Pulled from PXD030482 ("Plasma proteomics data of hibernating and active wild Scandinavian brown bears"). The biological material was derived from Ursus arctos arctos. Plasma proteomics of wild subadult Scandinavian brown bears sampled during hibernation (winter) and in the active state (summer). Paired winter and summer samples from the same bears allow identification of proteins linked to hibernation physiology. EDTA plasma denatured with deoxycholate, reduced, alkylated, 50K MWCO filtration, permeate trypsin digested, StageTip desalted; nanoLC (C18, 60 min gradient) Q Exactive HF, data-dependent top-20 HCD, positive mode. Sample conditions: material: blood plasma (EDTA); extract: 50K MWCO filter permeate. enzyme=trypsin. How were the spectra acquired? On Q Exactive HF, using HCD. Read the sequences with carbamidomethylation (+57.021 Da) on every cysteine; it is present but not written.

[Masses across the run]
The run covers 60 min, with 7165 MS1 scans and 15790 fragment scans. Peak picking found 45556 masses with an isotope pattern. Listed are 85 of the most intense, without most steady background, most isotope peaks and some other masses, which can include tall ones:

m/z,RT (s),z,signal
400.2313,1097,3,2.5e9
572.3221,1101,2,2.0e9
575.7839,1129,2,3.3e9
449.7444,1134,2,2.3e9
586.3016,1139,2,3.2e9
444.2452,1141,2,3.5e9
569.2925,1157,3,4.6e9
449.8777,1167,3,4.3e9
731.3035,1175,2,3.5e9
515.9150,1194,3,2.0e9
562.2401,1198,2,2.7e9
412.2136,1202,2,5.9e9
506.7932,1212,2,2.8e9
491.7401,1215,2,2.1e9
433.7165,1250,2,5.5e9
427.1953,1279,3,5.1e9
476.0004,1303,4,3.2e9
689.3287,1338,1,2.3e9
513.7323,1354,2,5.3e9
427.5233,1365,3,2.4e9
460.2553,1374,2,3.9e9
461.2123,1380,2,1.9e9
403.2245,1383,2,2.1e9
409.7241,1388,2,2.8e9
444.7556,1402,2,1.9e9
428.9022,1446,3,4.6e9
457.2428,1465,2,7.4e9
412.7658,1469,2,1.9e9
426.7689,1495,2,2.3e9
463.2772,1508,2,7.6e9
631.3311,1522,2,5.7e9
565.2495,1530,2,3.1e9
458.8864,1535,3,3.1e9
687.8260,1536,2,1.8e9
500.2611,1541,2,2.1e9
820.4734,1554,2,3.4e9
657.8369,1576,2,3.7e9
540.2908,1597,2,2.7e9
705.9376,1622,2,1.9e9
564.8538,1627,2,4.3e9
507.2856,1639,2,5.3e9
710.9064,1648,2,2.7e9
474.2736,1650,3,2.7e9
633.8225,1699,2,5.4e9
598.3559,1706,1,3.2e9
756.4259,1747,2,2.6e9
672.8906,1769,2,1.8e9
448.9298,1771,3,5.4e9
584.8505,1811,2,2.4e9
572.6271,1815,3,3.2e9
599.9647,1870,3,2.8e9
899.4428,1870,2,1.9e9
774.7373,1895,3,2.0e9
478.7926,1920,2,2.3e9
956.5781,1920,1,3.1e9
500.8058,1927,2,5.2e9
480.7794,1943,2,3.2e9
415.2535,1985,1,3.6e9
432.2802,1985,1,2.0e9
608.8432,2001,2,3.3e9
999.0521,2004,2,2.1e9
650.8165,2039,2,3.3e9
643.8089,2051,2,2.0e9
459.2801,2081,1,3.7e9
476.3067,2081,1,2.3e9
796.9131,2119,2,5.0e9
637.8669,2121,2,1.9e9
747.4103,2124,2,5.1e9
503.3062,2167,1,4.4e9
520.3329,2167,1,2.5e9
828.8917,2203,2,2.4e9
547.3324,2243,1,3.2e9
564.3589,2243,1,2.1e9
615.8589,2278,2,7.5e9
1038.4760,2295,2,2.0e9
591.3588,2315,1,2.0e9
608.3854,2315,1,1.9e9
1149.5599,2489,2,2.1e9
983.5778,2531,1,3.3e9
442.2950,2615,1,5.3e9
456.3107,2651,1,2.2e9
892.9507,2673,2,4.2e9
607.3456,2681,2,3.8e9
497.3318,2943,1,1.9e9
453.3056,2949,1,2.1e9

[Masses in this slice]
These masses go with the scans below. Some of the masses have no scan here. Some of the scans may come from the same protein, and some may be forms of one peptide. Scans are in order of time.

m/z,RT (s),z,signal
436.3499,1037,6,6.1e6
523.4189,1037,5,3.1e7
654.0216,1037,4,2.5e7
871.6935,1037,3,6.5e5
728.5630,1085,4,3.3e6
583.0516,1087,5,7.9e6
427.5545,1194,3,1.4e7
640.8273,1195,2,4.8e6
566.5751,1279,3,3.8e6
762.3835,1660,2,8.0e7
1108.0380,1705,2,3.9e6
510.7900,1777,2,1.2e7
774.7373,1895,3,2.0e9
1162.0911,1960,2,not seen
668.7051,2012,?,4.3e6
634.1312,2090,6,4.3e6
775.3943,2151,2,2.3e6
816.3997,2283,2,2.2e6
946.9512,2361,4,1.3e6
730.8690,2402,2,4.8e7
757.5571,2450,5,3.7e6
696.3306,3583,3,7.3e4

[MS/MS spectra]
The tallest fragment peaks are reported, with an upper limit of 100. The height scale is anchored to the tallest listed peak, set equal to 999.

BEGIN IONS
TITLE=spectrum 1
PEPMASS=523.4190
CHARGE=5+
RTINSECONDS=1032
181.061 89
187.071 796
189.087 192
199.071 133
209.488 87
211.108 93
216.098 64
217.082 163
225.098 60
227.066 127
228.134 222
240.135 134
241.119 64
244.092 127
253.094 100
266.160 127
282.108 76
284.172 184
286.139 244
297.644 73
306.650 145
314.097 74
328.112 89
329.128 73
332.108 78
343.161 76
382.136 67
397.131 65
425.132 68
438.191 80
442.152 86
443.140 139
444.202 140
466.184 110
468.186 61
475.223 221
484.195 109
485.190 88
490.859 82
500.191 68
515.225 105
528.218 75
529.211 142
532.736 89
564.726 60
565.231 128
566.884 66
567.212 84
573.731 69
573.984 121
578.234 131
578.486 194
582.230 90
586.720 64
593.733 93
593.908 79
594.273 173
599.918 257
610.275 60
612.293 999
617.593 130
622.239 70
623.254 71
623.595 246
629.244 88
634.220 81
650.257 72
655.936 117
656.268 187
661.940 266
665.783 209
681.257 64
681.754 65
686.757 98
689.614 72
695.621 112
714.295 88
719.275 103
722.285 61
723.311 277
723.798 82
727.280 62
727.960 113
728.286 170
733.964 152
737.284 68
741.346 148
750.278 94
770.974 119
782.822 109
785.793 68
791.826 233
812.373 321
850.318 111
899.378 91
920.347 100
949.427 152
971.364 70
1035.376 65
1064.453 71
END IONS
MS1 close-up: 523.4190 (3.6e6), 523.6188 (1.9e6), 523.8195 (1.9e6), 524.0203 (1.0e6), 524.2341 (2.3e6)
Call: DAVQDTDASQHDHEDHAEPACHK
Certainty: confident
Runners-up: none close
From: Alpha-1-antitrypsin (LOC103669781, A0A384CND2, Ursus maritimus)
Matched peaks: 187.071 b2, 189.087 internal DT-CO, 199.071 internal DT-H2O, 216.098 internal SQ, 217.082 internal DT, 225.098 internal HD-CO, 228.134 internal VQ, 244.092 internal QD, 253.094 internal HD, 266.160 y2-H2O, 284.172 y2, 286.139 b3, 306.650 y5++, 314.097 internal DTD-H2O, 329.128 internal PAC, 332.108 internal DTD, 343.161 internal VQD, 382.136 internal DHE, 444.202 y3, 466.184 internal PACH, 468.186 internal SQHD, 475.223 y8++, 528.218 y13+++, 532.736 y9++, 599.918 y15+++, 612.293 y5, 623.595 y16+++, 661.940 y17+++, 665.783 y11++, 695.621 y18+++, 714.295 y12-H2O++, 733.964 y19+++, 782.822 y13-H2O++, 791.826 y13++, 812.373 y7, 899.378 y15++, 949.427 y8, 1064.453 y9

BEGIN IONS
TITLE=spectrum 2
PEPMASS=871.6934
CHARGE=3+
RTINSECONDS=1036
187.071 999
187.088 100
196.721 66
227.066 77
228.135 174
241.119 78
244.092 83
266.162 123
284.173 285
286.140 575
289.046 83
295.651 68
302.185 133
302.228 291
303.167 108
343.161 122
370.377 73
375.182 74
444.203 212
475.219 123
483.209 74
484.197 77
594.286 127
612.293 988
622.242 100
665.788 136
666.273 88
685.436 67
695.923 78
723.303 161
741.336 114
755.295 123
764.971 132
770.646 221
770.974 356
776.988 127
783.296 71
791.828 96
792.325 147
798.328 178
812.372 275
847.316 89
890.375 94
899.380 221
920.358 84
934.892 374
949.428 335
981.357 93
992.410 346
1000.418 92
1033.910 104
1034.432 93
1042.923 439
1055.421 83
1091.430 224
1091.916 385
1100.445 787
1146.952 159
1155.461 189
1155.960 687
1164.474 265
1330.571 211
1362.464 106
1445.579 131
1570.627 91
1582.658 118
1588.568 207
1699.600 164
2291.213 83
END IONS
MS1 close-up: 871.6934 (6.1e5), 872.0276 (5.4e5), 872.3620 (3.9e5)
Same neutral mass as scan 1, at another charge and at about the same time. Recurring here: scan 1's y3, y5, y7, y8, y8++, y11++, y13++ and y15++.
Call: DAVQDTDASQHDHEDHAEPACHK
Certainty: confident
Runners-up: none close
From: Alpha-1-antitrypsin (LOC103669781, A0A384CND2, Ursus maritimus)
Matched peaks: 187.071 b2, 228.135 internal VQ, 244.092 internal QD, 266.162 y2-H2O, 284.173 y2, 286.140 b3, 343.161 internal VQD, 444.203 y3, 475.219 y8++, 612.293 y5, 665.788 y11++, 723.303 y12++, 741.336 y6, 791.828 y13++, 792.325 y13++ isotope, 798.328 b8-H2O, 812.372 y7, 890.375 y15-H2O++, 899.380 y15++, 934.892 y16++, 949.428 y8, 992.410 y17++, 1033.910 y18-H2O++, 1034.432 y18-NH3++, 1042.923 y18++, 1091.430 y19-H2O++, 1091.916 y19-NH3++, 1100.445 y19++, 1155.461 y20-H2O++, 1155.960 y20-NH3++, 1164.474 y20++, 1330.571 y11, 1445.579 y12, 1582.658 y13

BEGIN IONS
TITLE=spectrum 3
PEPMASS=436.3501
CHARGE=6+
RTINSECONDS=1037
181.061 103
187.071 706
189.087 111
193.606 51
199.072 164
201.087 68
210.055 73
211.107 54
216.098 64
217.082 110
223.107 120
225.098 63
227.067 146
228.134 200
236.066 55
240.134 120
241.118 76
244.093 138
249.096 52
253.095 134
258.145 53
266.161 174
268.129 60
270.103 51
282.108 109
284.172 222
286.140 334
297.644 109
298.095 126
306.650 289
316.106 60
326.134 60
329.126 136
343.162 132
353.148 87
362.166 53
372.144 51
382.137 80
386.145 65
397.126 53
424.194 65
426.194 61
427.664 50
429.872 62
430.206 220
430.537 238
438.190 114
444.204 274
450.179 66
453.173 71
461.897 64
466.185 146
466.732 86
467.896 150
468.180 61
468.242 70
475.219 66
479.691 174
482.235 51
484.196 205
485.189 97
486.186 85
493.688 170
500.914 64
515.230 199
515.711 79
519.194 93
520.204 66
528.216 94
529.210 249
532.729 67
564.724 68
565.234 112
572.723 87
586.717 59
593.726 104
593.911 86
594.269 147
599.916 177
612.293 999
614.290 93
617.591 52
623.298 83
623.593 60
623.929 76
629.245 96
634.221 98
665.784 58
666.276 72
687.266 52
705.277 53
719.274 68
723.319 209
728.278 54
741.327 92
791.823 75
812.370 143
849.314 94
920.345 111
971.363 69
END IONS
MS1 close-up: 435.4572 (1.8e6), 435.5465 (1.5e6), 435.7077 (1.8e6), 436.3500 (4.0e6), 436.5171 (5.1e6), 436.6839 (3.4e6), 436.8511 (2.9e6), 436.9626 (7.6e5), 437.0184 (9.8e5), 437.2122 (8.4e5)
Same neutral mass as scan 2, in a different charge state and at about the same time. Recurring here: scan 2's y2, y3, y5, y6, y7, y8++, y11++ and y13++.
Call: DAVQDTDASQHDHEDHAEPACHK
Certainty: confident
Runners-up: none close
From: Alpha-1-antitrypsin (LOC103669781, A0A384CND2, Ursus maritimus)
Matched peaks: 187.071 b2, 258.145 a3, 266.161 y2-H2O, 268.129 b3-H2O, 284.172 y2, 286.140 b3, 306.650 y5++, 329.126 internal PAC, 343.162 internal VQD, 362.166 y6-H2O++, 382.137 internal DHE, 424.194 internal ASQH, 426.194 y3-H2O, 444.204 y3, 453.173 internal EDHA, 466.185 internal PACH, 468.180 internal SQHD, 475.219 y8++, 519.194 internal HDHE, 528.216 y13+++, 532.729 y9++, 599.916 y15+++, 612.293 y5, 623.593 y16+++, 623.929 y16+++ isotope, 665.784 y11++, 723.319 y6-H2O, 728.278 b7-NH3, 741.327 y6, 791.823 y13++, 812.370 y7

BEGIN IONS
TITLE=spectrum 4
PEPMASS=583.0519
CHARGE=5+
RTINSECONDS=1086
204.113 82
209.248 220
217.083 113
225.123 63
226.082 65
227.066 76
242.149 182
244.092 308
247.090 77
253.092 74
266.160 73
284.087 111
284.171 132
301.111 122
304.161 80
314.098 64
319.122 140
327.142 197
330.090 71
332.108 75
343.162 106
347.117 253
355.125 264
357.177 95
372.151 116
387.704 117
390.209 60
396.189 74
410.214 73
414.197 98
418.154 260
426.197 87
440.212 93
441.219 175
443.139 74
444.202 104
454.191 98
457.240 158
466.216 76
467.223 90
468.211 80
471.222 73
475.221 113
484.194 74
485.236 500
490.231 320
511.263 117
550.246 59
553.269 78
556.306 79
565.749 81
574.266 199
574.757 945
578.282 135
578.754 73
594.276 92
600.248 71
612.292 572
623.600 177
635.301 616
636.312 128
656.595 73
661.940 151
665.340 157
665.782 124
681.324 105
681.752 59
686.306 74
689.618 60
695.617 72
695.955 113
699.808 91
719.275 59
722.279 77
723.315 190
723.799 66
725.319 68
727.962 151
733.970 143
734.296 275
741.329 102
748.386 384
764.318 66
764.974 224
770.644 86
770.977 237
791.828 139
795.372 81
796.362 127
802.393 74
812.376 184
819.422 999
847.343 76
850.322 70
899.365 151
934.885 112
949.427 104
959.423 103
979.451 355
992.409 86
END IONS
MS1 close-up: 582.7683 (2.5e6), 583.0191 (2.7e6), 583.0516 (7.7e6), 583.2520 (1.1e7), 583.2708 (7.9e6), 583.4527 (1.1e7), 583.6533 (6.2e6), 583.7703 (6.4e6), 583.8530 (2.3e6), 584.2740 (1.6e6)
Relative to scan 1, the neutral mass is about 298.16 Da heavier. The peaks in common include scan 1's y8++, y11++, y13++, y15++, y16+++, y17+++, y18+++ and y19+++. Moved by the same mass: that scan's b2 to 485.236 (b5 here).
Call: LQGDAVQDTDASQHDHEDHAEPACHK
Certainty: confident
Runners-up: none close
From: Alpha-1-antitrypsin (LOC103669781, A0A384CND2, Ursus maritimus)
Matched peaks: 225.123 b2-NH3, 242.149 b2, 244.092 internal GDA, 266.160 y2-H2O, 284.171 y2, 301.111 internal QGD, 314.098 internal DTD-H2O, 332.108 internal DTD, 343.162 internal VQD, 372.151 internal QGDA, 396.189 b4-H2O, 414.197 b4, 444.202 y3, 457.240 a5, 466.216 y8-H2O++, 467.223 b5-H2O, 468.211 b5-NH3, 475.221 y8++, 485.236 b5, 612.292 y5, 623.600 y16+++, 661.940 y17+++, 665.782 y11++, 695.617 y18+++, 695.955 y18+++ isotope, 723.315 y6-H2O, 725.319 b14-NH3++, 733.970 y19+++, 741.329 y6, 791.828 y13++, 812.376 y7, 847.343 y14-NH3++, 899.365 y15++, 934.885 y16++, 949.427 y8, 992.409 y17++

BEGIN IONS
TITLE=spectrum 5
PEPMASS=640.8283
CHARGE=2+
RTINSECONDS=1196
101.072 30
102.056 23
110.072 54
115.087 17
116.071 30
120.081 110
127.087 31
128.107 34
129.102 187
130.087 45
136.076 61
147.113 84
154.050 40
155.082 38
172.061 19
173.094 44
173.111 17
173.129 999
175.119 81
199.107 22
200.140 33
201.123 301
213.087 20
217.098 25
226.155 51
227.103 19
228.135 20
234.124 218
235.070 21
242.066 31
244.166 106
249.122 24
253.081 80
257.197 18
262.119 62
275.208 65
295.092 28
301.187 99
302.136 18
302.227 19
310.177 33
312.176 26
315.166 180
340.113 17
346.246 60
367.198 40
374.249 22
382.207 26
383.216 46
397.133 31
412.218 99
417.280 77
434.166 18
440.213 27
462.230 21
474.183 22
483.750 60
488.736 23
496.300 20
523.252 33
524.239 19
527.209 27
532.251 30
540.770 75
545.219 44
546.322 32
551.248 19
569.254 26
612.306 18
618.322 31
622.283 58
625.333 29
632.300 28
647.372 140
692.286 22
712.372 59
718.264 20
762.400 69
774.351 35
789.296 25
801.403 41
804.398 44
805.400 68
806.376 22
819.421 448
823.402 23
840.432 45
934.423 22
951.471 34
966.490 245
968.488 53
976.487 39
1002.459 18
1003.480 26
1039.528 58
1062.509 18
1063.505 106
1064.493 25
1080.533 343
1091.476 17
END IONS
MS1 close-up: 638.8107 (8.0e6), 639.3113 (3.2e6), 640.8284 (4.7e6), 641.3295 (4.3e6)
Call: SINFGDTEAAKK
Certainty: confident
Runners-up: none close
From: Alpha-1-antitrypsin (LOC103669781, A0A384CND2, Ursus maritimus)
Matched peaks: 102.056 imm. E, 120.081 imm. F, 129.102 y1-H2O, 130.087 y1-NH3, 147.113 y1, 173.129 a2, 200.140 internal AK, 201.123 b2, 228.135 internal IN, 234.124 internal NF-CO, 257.197 y2-H2O, 262.119 internal NF, 275.208 y2, 302.136 internal TEA, 315.166 b3, 346.246 y3, 417.280 y4, 434.166 internal NFGD, 462.230 b4, 483.750 y9++, 532.251 y10-NH3++, 540.770 y10++, 546.322 y5, 647.372 y6, 762.400 y7, 801.403 y8-H2O, 819.421 y8, 966.490 y9, 1063.505 y10-NH3, 1080.533 y10

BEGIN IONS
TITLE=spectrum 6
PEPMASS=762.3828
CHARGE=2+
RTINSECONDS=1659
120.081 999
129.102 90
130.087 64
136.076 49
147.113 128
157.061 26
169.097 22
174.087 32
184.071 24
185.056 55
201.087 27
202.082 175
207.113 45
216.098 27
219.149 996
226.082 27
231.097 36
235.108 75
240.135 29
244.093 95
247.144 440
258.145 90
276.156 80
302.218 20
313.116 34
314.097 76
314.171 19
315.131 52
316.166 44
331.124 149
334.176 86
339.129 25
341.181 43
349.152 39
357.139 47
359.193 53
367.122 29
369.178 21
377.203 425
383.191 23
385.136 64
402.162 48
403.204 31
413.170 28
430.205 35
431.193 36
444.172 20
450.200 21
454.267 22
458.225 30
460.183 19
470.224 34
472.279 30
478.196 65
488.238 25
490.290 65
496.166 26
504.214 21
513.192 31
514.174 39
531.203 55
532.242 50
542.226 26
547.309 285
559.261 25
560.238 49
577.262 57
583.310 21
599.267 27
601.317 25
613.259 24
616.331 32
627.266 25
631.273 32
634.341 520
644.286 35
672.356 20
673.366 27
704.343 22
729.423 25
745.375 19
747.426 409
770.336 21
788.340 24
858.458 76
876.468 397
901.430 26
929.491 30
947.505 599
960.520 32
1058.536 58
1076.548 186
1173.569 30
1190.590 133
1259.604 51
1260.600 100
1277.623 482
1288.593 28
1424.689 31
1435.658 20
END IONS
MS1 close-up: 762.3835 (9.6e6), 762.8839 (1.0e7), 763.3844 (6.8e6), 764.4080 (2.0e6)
Call: VFSNEAELSGITEK
Certainty: confident
Runners-up: none close
From: Alpha-1-antitrypsin (LOC103669781, A0A384CND2, Ursus maritimus)
Matched peaks: 120.081 imm. F, 129.102 y1-H2O, 130.087 y1-NH3, 147.113 y1, 174.087 internal SN-CO, 184.071 internal SN-H2O, 201.087 internal EA, 202.082 internal SN, 207.113 internal FS-CO, 216.098 internal NE-CO, 219.149 a2, 226.082 internal NE-H2O, 231.097 internal TE, 235.108 internal FS, 244.093 internal NE, 247.144 b2, 258.145 y2-H2O, 276.156 y2, 313.116 internal SNE-H2O, 314.171 internal AEL, 315.131 internal NEA, 316.166 b3-H2O, 331.124 internal SNE, 334.176 b3, 349.152 internal FSN, 359.193 y3-H2O, 377.203 y3, 402.162 internal SNEA, 430.205 b4-H2O, 431.193 b4-NH3, 444.172 internal NEAE, 472.279 y4-H2O, 478.196 internal FSNE, 490.290 y4, 547.309 y5, 560.238 b5-NH3, 577.262 b5, 616.331 y6-H2O, 631.273 b6-NH3, 634.341 y6, 747.426 y7, 858.458 y8-H2O, 876.468 y8, 929.491 y9-H2O, 947.505 y9, 1058.536 y10-H2O, 1076.548 y10, 1173.569 y11-NH3, 1190.590 y11, 1259.604 y12-H2O, 1260.600 y12-NH3, 1277.623 y12, 1424.689 y13

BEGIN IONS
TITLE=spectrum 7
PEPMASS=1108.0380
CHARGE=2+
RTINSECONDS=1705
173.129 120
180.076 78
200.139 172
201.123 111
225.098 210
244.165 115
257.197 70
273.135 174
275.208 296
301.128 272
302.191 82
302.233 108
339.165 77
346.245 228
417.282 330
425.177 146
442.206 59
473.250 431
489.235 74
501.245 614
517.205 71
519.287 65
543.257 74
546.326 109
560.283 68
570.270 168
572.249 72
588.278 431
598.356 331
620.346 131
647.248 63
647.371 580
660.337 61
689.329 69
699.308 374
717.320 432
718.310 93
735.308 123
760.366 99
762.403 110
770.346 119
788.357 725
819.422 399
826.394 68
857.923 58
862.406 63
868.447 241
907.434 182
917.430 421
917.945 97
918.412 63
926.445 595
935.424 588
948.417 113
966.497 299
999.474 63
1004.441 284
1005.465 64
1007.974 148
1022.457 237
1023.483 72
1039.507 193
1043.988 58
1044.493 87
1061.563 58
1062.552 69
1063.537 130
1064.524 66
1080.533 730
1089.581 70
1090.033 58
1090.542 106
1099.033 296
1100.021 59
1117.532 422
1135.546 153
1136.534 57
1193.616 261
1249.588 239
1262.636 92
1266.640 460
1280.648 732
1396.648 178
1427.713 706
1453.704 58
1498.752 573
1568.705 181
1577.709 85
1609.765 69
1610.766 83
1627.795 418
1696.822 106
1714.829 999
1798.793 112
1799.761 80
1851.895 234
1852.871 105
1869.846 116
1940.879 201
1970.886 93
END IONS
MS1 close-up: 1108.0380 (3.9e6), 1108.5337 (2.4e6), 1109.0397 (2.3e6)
Compared with scan 5, this peptide measures about 934.42 Da heavier. Recurring here: scan 5's y3, y4, y5, y6, y7, y8, y9 and y10. Shifted by that mass, divided by the ion's charge: scan 5's b3 to 1249.588 (b11 here), b4 to 1396.648 (b12 here), y10++ to 1007.974 (y18++ here).
Call: SLYHSEAFSINFGDTEAAKK
Certainty: confident
Runners-up: none close
From: Alpha-1-antitrypsin (LOC103669781, A0A384CND2, Ursus maritimus)
Matched peaks: 173.129 a2, 200.139 internal AK, 201.123 b2, 225.098 internal HS, 257.197 y2-H2O, 273.135 internal YH-CO, 275.208 y2, 301.128 internal YH, 346.245 y3, 417.282 y4, 425.177 internal HSEA, 473.250 a4, 501.245 b4, 517.205 internal YHSE, 546.326 y5, 560.283 a5, 570.270 b5-H2O, 588.278 b5, 647.371 y6, 689.329 a6, 699.308 b6-H2O, 717.320 b6, 760.366 a7, 762.403 y7, 770.346 b7-H2O, 788.357 b7, 819.422 y8, 857.923 y16++, 907.434 a8, 917.945 y17-NH3++, 926.445 y17++, 935.424 b8, 966.497 y9, 999.474 y18-NH3++, 1004.441 b9-H2O, 1007.974 y18++, 1022.457 b9, 1064.524 y19++, 1080.533 y10, 1099.033 prec-H2O++, 1117.532 b10-H2O, 1135.546 b10, 1193.616 y11, 1249.588 b11, 1262.636 y12-H2O, 1280.648 y12, 1396.648 b12, 1427.713 y13, 1498.752 y14, 1568.705 b14, 1610.766 y15-NH3, 1627.795 y15, 1696.822 y16-H2O, 1714.829 y16, 1798.793 b16, 1851.895 y17, 1869.846 b17, 1940.879 b18

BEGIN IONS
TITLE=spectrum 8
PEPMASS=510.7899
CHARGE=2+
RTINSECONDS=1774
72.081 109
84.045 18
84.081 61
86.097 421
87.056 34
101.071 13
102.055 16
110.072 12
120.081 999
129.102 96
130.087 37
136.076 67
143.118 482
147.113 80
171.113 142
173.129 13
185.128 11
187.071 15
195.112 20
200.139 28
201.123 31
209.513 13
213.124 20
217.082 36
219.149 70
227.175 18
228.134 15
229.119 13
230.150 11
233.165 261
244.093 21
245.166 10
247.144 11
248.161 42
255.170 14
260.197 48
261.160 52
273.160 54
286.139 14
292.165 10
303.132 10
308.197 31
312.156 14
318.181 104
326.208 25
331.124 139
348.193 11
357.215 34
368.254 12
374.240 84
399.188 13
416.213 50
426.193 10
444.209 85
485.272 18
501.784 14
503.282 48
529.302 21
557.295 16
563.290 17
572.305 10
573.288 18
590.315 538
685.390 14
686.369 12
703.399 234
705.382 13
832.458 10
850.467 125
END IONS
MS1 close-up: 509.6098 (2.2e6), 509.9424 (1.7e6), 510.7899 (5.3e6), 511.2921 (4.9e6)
Call: GLFISENIK
Certainty: confident
Runners-up: none close
From: Alpha-1-antitrypsin (LOC103669781, A0A384CND2, Ursus maritimus)
Matched peaks: 84.045 imm. E-H2O, 84.081 imm. K-NH3, 86.097 imm. L/I, 87.056 imm. N, 102.055 imm. E, 120.081 imm. F, 129.102 y1-H2O, 130.087 y1-NH3, 143.118 a2, 147.113 y1, 171.113 b2, 173.129 internal IS-CO, 200.139 internal NI-CO, 201.123 internal IS, 217.082 internal SE, 228.134 internal NI, 233.165 internal LF-CO, 244.093 internal EN, 260.197 y2, 261.160 internal LF, 318.181 b3, 331.124 internal SEN, 348.193 internal FIS, 357.215 y3-NH3, 374.240 y3, 444.209 internal ISEN, 485.272 y4-H2O, 501.784 prec-H2O++, 503.282 y4, 572.305 y5-H2O, 573.288 y5-NH3, 590.315 y5, 685.390 y6-H2O, 686.369 y6-NH3, 703.399 y6, 832.458 y7-H2O, 850.467 y7

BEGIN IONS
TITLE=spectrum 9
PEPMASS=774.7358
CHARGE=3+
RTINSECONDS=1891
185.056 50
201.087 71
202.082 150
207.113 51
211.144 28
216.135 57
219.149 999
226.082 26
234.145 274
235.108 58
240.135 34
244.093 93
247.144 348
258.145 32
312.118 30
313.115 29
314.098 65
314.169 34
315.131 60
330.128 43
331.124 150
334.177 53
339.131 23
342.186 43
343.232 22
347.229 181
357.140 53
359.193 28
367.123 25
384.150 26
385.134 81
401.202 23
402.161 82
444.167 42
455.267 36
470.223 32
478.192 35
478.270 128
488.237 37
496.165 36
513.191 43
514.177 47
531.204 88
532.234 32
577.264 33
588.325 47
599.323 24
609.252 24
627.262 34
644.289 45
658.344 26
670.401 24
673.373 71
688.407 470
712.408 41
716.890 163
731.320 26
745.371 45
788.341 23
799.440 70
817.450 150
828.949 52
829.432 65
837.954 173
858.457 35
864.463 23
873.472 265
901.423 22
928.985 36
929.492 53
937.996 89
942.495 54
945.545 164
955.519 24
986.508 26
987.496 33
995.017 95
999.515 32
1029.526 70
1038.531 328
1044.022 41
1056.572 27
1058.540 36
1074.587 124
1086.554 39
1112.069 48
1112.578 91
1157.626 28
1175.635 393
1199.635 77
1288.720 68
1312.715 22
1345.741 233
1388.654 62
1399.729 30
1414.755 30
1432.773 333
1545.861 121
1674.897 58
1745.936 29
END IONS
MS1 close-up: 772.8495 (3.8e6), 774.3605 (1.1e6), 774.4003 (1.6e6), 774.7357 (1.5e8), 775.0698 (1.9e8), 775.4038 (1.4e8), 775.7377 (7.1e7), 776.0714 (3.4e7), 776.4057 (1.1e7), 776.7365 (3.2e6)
Relative to scan 6, this peptide measures about 798.43 Da heavier. The peaks in common include that scan's b2, b3 and b5. Moved by the same mass: scan 6's y1 to 945.545 (y8 here), y2 to 1074.587 (y9 here), y3 to 1175.635 (y10 here), y4 to 1288.720 (y11 here), y5 to 1345.741 (y12 here).
Call: VFSNEAELSGITEKEPLMLSK
Certainty: confident
Runners-up: none close
From: Alpha-1-antitrypsin (LOC103669781, A0A384CND2, Ursus maritimus)
Matched peaks: 201.087 internal EA, 202.082 internal SN, 207.113 internal FS-CO, 211.144 internal PL, 216.135 y2-H2O, 219.149 a2, 226.082 internal NE-H2O, 234.145 y2, 235.108 internal FS, 240.135 internal EK-H2O, 244.093 internal NE, 247.144 b2, 258.145 internal EK, 312.118 internal EAE-H2O, 313.115 internal SNE-H2O, 314.169 internal AEL, 315.131 internal NEA, 330.128 internal EAE, 331.124 internal SNE, 334.177 b3, 342.186 internal PLM, 347.229 y3, 359.193 internal TEK, 401.202 internal AELS, 402.161 internal SNEA, 455.267 internal PLML, 478.192 internal FSNE, 478.270 y4, 488.237 internal TEKE, 577.264 b5, 588.325 y10++, 670.401 y6-H2O, 673.373 y12++, 688.407 y6, 716.890 y13++, 799.440 y7-H2O, 817.450 y7, 828.949 y15-H2O++, 837.954 y15++, 864.463 y16-H2O++, 873.472 y16++, 928.985 y17-H2O++, 929.492 y17-H2O++ isotope, 937.996 y17++, 945.545 y8, 986.508 y18-NH3++, 995.017 y18++, 1029.526 y19-H2O++, 1038.531 y19++, 1056.572 y9-H2O, 1074.587 y9, 1112.069 y20++, 1112.578 y20++ isotope, 1157.626 y10-H2O, 1175.635 y10, 1288.720 y11, 1345.741 y12, 1414.755 y13-H2O, 1432.773 y13, 1545.861 y14, 1674.897 y15, 1745.936 y16

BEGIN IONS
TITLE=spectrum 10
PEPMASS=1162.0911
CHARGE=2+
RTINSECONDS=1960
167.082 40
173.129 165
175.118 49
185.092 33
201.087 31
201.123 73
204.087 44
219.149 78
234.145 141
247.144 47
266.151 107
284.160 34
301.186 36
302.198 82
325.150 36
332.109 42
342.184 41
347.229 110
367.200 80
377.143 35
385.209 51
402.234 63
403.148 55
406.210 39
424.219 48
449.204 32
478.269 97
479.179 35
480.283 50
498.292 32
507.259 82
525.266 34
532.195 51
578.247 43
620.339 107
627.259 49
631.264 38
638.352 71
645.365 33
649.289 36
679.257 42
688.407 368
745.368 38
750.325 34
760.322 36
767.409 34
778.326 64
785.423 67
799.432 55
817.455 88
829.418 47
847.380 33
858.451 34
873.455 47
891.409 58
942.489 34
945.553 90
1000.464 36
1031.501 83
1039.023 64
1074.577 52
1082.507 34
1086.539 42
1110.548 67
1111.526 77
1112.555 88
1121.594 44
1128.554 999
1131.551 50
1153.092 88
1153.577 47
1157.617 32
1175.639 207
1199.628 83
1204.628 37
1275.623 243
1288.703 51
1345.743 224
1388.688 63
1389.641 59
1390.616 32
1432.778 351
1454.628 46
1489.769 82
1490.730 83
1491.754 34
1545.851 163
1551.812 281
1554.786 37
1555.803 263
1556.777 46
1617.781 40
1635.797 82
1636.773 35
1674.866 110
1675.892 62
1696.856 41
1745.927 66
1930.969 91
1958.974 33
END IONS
Compared with scan 9, this peptide measures about 0.98 Da heavier. Shared peaks include scan 9's y8, y9, y10, y11, y12, y13, y14 and y16. Shifted by that mass, divided by the ion's charge: that scan's b5 to 578.247, y19++ to 1039.023, y20++ to 1112.555.
Call: VFSN[Deamidated]EAELSGITEKEPLMLSK
Certainty: fairly confident
Runners-up: none close
From: Alpha-1-antitrypsin (LOC103669781, A0A384CND2, Ursus maritimus)
Matched peaks: 219.149 a2, 234.145 y2, 247.144 b2, 332.109 internal SN[Deamidated]E, 342.184 internal PLM, 347.229 y3, 403.148 internal SN[Deamidated]EA, 449.204 b4, 478.269 y4, 479.179 internal FSN[Deamidated]E, 578.247 b5, 631.264 b6-H2O, 649.289 b6, 688.407 y6, 745.368 b14-NH3++, 760.322 b7-H2O, 778.326 b7, 799.432 y7-H2O, 817.455 y7, 891.409 b8, 945.553 y8, 1039.023 y19++, 1074.577 y9, 1112.555 y20++, 1153.092 prec-H2O++, 1153.577 prec-NH3++, 1157.617 y10-H2O, 1175.639 y10, 1288.703 y11, 1345.743 y12, 1432.778 y13, 1545.851 y14, 1617.781 b15-H2O, 1635.797 b15, 1745.927 y16, 1958.974 b18-H2O

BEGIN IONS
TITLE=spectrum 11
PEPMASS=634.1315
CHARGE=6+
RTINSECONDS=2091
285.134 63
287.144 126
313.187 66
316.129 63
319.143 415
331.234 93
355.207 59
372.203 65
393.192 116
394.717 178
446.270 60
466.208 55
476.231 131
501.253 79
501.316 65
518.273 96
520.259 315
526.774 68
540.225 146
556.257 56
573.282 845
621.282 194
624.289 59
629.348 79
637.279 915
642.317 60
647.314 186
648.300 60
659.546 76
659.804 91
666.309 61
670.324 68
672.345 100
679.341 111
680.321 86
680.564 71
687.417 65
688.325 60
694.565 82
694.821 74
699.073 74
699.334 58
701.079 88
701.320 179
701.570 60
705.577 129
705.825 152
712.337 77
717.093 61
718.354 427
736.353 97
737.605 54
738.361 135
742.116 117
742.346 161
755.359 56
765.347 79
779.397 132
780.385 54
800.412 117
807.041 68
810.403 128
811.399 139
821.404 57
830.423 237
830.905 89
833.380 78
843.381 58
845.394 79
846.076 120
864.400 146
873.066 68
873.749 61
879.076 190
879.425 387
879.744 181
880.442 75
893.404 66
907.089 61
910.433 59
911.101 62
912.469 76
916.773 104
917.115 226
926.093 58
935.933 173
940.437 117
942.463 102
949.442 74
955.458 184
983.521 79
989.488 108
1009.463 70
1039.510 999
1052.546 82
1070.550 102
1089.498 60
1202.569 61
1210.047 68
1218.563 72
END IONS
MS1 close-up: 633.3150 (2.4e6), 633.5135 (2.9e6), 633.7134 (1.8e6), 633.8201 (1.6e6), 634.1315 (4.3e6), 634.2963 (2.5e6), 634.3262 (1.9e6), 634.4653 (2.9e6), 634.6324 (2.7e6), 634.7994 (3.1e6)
Call: GKWEKPFEAEHTSVEDFHVDEHTTVQVPM[Oxidation]MSR
Certainty: leaning
Runners-up: GKWEKPFEAEHTSVEDFHVDEHTTVQVPMM[Oxidation]SR (doubtful)
The site of the modification is ambiguous.
From: Alpha-1-antitrypsin (LOC103669781, A0A384CND2, Ursus maritimus)
Matched peaks, assuming the first: 287.144 y5-CH4SO++, 319.143 y5++, 372.203 b3, 393.192 y3, 476.231 y4-CH4SO, 501.253 b4, 540.225 y4, 573.282 y5-CH4SO, 624.289 b16+++, 629.348 b5, 637.279 y5, 670.324 b11++, 672.345 y6-CH4SO, 712.337 b12-NH3++, 736.353 y6, 755.359 b13-H2O++, 765.347 y13-NH3++, 800.412 y7-CH4SO, 833.380 b21+++, 864.400 y7, 879.076 b22+++, 935.933 b16++, 1009.463 b17++, 1202.569 b10

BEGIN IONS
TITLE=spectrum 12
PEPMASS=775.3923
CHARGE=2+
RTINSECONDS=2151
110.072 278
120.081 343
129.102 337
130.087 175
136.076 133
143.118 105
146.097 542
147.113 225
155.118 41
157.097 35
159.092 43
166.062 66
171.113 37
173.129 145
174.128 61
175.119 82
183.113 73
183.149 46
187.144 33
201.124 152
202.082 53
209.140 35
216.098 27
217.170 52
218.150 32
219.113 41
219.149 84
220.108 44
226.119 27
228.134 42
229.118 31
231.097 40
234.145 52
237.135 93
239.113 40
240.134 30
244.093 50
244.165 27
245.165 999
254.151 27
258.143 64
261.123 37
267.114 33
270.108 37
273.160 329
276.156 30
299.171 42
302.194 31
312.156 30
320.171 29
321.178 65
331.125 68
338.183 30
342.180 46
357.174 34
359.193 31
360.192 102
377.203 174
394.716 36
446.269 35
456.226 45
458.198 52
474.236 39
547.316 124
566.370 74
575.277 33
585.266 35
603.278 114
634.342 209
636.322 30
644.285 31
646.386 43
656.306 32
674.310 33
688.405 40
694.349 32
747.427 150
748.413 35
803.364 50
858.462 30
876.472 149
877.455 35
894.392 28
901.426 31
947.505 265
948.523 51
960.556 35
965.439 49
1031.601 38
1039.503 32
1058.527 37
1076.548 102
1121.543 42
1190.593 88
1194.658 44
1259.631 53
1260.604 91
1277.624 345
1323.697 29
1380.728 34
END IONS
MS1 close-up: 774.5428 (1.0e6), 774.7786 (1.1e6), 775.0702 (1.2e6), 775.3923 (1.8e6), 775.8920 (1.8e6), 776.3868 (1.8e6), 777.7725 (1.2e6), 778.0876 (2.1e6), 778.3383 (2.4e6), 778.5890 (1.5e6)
Against scan 6, this peptide measures about 26.02 Da heavier. Recurring here: scan 6's y3, y6, y7, y8, y9, y10, y11 and y12. Moved by the same mass: that scan's b2 to 273.160, b3 to 360.192, b5 to 603.278.
Call: [Delta:H(2)C(2)]-VFSNEAELSGITEK
Certainty: leaning
Runners-up: none close
From: Alpha-1-antitrypsin (LOC103669781, A0A384CND2, Ursus maritimus), if the peptide is right
Matched peaks: 120.081 imm. F, 129.102 y1-H2O, 130.087 y1-NH3, 143.118 internal GI-CO, 147.113 y1, 171.113 internal GI, 173.129 internal LS-CO, 183.113 internal LS-H2O, 201.124 internal LS, 202.082 internal SN, 216.098 internal NE-CO, 231.097 internal TE, 244.093 internal NE, 245.165 a2, 258.143 y2-H2O, 273.160 b2, 276.156 y2, 331.125 internal SNE, 342.180 b3-H2O, 359.193 y3-H2O, 360.192 b3, 377.203 y3, 456.226 b4-H2O, 474.236 b4, 585.266 b5-H2O, 603.278 b5, 634.342 y6, 656.306 b6-H2O, 674.310 b6, 747.427 y7, 803.364 b7, 858.462 y8-H2O, 876.472 y8, 947.505 y9, 1076.548 y10, 1190.593 y11, 1260.604 y12-NH3, 1277.624 y12

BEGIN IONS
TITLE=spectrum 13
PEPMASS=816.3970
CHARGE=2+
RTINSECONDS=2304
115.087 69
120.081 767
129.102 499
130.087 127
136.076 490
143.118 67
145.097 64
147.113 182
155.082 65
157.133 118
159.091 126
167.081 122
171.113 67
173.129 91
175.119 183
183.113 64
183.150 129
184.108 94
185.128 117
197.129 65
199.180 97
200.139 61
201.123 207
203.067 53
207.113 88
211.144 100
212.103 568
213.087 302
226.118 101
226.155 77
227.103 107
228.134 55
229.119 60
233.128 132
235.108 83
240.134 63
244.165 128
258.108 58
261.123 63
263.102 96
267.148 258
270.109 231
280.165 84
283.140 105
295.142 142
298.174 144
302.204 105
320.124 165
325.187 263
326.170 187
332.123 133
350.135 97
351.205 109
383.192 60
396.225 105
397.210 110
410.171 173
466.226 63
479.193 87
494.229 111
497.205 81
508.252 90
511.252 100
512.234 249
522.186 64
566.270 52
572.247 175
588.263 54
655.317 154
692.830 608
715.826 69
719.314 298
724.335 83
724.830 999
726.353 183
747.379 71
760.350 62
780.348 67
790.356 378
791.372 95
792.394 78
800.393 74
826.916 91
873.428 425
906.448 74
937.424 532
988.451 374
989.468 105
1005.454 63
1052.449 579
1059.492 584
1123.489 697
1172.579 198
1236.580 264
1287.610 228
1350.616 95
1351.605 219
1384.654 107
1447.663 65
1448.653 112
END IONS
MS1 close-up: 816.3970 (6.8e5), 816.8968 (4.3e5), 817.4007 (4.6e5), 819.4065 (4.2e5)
Call: IAPNLADFAFSM[Oxidation]YR
Certainty: confident
Runners-up: none close
From: Alpha-1-antitrypsin (LOC103669781, A0A384CND2, Ursus maritimus)
Matched peaks: 120.081 imm. F, 136.076 imm. Y, 157.133 a2, 175.119 y1, 185.128 b2, 283.140 internal APN, 325.187 internal PNL, 396.225 b4, 508.252 y4-CH4SO, 511.252 internal PNLAD, 572.247 y4, 655.317 y5-CH4SO, 715.826 y12-NH3++, 719.314 y5, 724.335 y12++, 726.353 y6-CH4SO, 790.356 y6, 873.428 y7-CH4SO, 937.424 y7, 988.451 y8-CH4SO, 1052.449 y8, 1059.492 y9-CH4SO, 1123.489 y9, 1172.579 y10-CH4SO, 1236.580 y10, 1350.616 y11, 1447.663 y12

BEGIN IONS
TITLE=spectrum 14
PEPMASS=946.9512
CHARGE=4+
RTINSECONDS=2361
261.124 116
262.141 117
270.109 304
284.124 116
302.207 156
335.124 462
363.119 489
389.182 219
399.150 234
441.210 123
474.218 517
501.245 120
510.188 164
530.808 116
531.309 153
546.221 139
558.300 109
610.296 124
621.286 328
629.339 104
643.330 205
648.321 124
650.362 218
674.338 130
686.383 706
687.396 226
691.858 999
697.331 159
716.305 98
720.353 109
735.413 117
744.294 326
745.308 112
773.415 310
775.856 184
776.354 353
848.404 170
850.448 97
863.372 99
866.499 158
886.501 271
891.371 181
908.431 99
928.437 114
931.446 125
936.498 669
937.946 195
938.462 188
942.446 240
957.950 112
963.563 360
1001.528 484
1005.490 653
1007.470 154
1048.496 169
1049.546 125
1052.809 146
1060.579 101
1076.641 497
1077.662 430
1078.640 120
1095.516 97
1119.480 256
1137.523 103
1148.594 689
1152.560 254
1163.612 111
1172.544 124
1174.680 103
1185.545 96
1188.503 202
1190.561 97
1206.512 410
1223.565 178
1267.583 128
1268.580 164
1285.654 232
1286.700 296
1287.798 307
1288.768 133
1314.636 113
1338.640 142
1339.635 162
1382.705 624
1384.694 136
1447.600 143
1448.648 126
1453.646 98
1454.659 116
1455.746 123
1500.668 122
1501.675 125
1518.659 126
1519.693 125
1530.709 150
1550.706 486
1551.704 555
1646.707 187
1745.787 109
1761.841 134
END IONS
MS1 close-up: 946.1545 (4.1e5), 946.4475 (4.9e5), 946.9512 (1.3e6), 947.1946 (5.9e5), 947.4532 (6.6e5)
Call: GKWEKPFEAEHTSVEDFHVDEHTTVQVPMMSR selected as M+1
Certainty: fairly confident
Runners-up: none close
From: Alpha-1-antitrypsin (LOC103669781, A0A384CND2, Ursus maritimus)
Matched peaks: 501.245 b4, 621.286 y5, 629.339 b5, 720.353 y6, 848.404 y7, 942.446 prec-NH3++++, 1172.544 y20++, 1185.545 b10-NH3, 1339.635 b11, 1530.709 y13, 1761.841 b30++

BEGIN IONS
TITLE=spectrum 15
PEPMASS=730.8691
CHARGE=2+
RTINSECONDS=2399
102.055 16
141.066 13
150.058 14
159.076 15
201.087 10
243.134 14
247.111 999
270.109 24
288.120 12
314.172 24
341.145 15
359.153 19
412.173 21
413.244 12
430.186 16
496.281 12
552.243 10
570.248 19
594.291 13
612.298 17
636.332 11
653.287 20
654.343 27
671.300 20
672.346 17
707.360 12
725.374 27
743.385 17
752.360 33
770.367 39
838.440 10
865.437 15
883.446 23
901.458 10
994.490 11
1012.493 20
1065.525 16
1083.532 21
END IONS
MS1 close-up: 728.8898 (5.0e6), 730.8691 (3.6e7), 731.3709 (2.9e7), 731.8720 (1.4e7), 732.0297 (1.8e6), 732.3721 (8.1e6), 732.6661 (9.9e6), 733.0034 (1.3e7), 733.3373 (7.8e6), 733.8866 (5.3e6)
Call: GTEAAGTTVLEAIPM
Certainty: confident
Runners-up: none close
From: Alpha-1-antitrypsin (LOC103669781, A0A384CND2, Ursus maritimus)
Matched peaks: 102.055 imm. E, 141.066 b2-H2O, 150.058 y1, 159.076 b2, 201.087 internal EA, 243.134 internal LE, 247.111 y2, 270.109 b3-H2O, 288.120 b3, 314.172 internal LEA, 341.145 b4-H2O, 359.153 b4, 430.186 b5, 570.248 b7-H2O, 671.300 b8-H2O, 770.367 b9-H2O, 883.446 b10-H2O, 901.458 b10, 1012.493 b11-H2O, 1083.532 b12-H2O

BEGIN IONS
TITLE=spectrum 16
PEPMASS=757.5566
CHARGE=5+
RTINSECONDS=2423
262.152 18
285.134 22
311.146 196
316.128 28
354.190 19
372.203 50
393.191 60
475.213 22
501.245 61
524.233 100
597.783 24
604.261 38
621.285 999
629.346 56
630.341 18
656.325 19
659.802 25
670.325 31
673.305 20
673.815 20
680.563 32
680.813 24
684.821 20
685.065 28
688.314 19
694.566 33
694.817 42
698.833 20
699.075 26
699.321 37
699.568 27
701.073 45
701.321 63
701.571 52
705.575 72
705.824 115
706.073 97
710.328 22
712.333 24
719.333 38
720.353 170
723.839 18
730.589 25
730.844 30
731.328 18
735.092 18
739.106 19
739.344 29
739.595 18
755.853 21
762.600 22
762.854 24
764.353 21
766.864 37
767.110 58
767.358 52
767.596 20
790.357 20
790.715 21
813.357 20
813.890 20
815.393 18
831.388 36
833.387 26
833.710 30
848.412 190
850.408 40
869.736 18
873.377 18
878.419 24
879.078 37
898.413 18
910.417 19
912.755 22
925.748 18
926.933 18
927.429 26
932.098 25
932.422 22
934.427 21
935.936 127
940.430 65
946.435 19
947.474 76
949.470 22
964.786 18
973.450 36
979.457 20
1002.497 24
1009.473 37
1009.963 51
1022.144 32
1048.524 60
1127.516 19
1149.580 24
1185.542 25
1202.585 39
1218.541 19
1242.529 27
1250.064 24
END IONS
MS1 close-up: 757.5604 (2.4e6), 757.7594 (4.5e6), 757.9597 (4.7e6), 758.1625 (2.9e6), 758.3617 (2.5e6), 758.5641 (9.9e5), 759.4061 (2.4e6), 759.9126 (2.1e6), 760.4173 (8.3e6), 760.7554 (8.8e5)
Call: GKWEKPFEAEHTSVEDFHVDEHTTVQVPMMSR
Certainty: confident
Runners-up: none close
From: Alpha-1-antitrypsin (LOC103669781, A0A384CND2, Ursus maritimus)
Matched peaks: 262.152 y2, 285.134 internal FH, 311.146 y5++, 316.128 internal WE, 354.190 b3-H2O, 372.203 b3, 393.191 y3, 501.245 b4, 524.233 y4, 604.261 y5-NH3, 621.285 y5, 629.346 b5, 670.325 b11++, 673.305 b17+++, 712.333 b12-NH3++, 720.353 y6, 755.853 b13-NH3++, 764.353 b13++, 790.357 b20+++, 813.890 b14++, 815.393 y14++, 831.388 y7-NH3, 833.387 b21+++, 848.412 y7, 878.419 b15++, 879.078 b22+++, 912.755 b23+++, 926.933 b16-H2O++, 927.429 b16-NH3++, 935.936 b16++, 946.435 b24+++, 947.474 y8, 979.457 b25+++, 1002.497 b8, 1009.473 b17++, 1022.144 b26+++, 1048.524 y9, 1127.516 b19++, 1149.580 y10, 1185.542 b10-NH3, 1202.585 b10

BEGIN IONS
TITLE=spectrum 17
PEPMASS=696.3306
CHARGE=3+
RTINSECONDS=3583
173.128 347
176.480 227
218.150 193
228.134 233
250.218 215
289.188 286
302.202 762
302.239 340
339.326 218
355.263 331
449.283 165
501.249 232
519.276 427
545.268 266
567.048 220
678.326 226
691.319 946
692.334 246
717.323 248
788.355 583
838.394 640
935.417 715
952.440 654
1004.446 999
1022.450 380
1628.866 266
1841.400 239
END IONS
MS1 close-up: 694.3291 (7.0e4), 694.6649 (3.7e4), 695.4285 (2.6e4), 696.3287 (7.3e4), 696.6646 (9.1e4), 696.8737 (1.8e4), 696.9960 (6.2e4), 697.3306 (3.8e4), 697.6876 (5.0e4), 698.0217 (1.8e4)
Compared with scan 7, the neutral mass is about 128.09 Da lighter. The peaks in common include scan 7's b4, b6, b7, b8 and b9. Shifted by that mass: scan 7's y3 to 218.150 (y2 here), y4 to 289.188 (y3 here), y6 to 519.276 (y5 here), y8 to 691.319 (y7 here), y9 to 838.394 (y8 here).
Call: SLYHSEAFSINFGDTEAAK
Certainty: confident
Runners-up: none close
From: Alpha-1-antitrypsin (LOC103669781, A0A384CND2, Ursus maritimus)
Matched peaks: 173.128 a2, 218.150 y2, 228.134 internal IN, 289.188 y3, 501.249 b4, 519.276 y5, 691.319 y7, 717.323 b6, 788.355 b7, 838.394 y8, 935.417 b8, 952.440 y9, 1004.446 b9-H2O, 1022.450 b9

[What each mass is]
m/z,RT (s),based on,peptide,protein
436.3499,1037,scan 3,DAVQDTDASQHDHEDHAEPACHK,Alpha-1-antitrypsin (A0A384CND2)
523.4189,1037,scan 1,DAVQDTDASQHDHEDHAEPACHK,Alpha-1-antitrypsin (A0A384CND2)
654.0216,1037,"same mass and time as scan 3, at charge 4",DAVQDTDASQHDHEDHAEPACHK,Alpha-1-antitrypsin (A0A384CND2)
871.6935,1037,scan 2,DAVQDTDASQHDHEDHAEPACHK,Alpha-1-antitrypsin (A0A384CND2)
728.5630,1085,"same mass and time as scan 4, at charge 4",LQGDAVQDTDASQHDHEDHAEPACHK,Alpha-1-antitrypsin (A0A384CND2)
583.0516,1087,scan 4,LQGDAVQDTDASQHDHEDHAEPACHK,Alpha-1-antitrypsin (A0A384CND2)
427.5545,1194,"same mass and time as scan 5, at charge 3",SINFGDTEAAKK,Alpha-1-antitrypsin (A0A384CND2)
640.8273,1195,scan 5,SINFGDTEAAKK,Alpha-1-antitrypsin (A0A384CND2)
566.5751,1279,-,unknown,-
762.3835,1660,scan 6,VFSNEAELSGITEK,Alpha-1-antitrypsin (A0A384CND2)
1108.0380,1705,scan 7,SLYHSEAFSINFGDTEAAKK,Alpha-1-antitrypsin (A0A384CND2)
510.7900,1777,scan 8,GLFISENIK,Alpha-1-antitrypsin (A0A384CND2)
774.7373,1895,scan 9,VFSNEAELSGITEKEPLMLSK,Alpha-1-antitrypsin (A0A384CND2)
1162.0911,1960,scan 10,VFSN[Deamidated]EAELSGITEKEPLMLSK,Alpha-1-antitrypsin (A0A384CND2)
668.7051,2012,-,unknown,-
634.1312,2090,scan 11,GKWEKPFEAEHTSVEDFHVDEHTTVQVPM[Oxidation]MSR (site uncertain),Alpha-1-antitrypsin (A0A384CND2)
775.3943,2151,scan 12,[Delta:H(2)C(2)]-VFSNEAELSGITEK (uncertain),"Alpha-1-antitrypsin (A0A384CND2), if the peptide is right"
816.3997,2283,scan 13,IAPNLADFAFSM[Oxidation]YR,Alpha-1-antitrypsin (A0A384CND2)
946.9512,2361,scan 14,GKWEKPFEAEHTSVEDFHVDEHTTVQVPMMSR selected as M+1,Alpha-1-antitrypsin (A0A384CND2)
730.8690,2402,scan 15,GTEAAGTTVLEAIPM,Alpha-1-antitrypsin (A0A384CND2)
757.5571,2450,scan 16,GKWEKPFEAEHTSVEDFHVDEHTTVQVPMMSR,Alpha-1-antitrypsin (A0A384CND2)
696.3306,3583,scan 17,SLYHSEAFSINFGDTEAAK,Alpha-1-antitrypsin (A0A384CND2)

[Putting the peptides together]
- Scans 1, 2, 3, 4, 5, 6, 7, 8, 9, 10, 11, 13, 14, 15, 16 and 17: 11 peptides of Alpha-1-antitrypsin (LOC103669781, A0A384CND2, Ursus maritimus). These scans cover residues 27-66, 144-152, 163-182, 219-250, 338-358 and 371-385 of its 421 residues. Scan 12 may belong here too.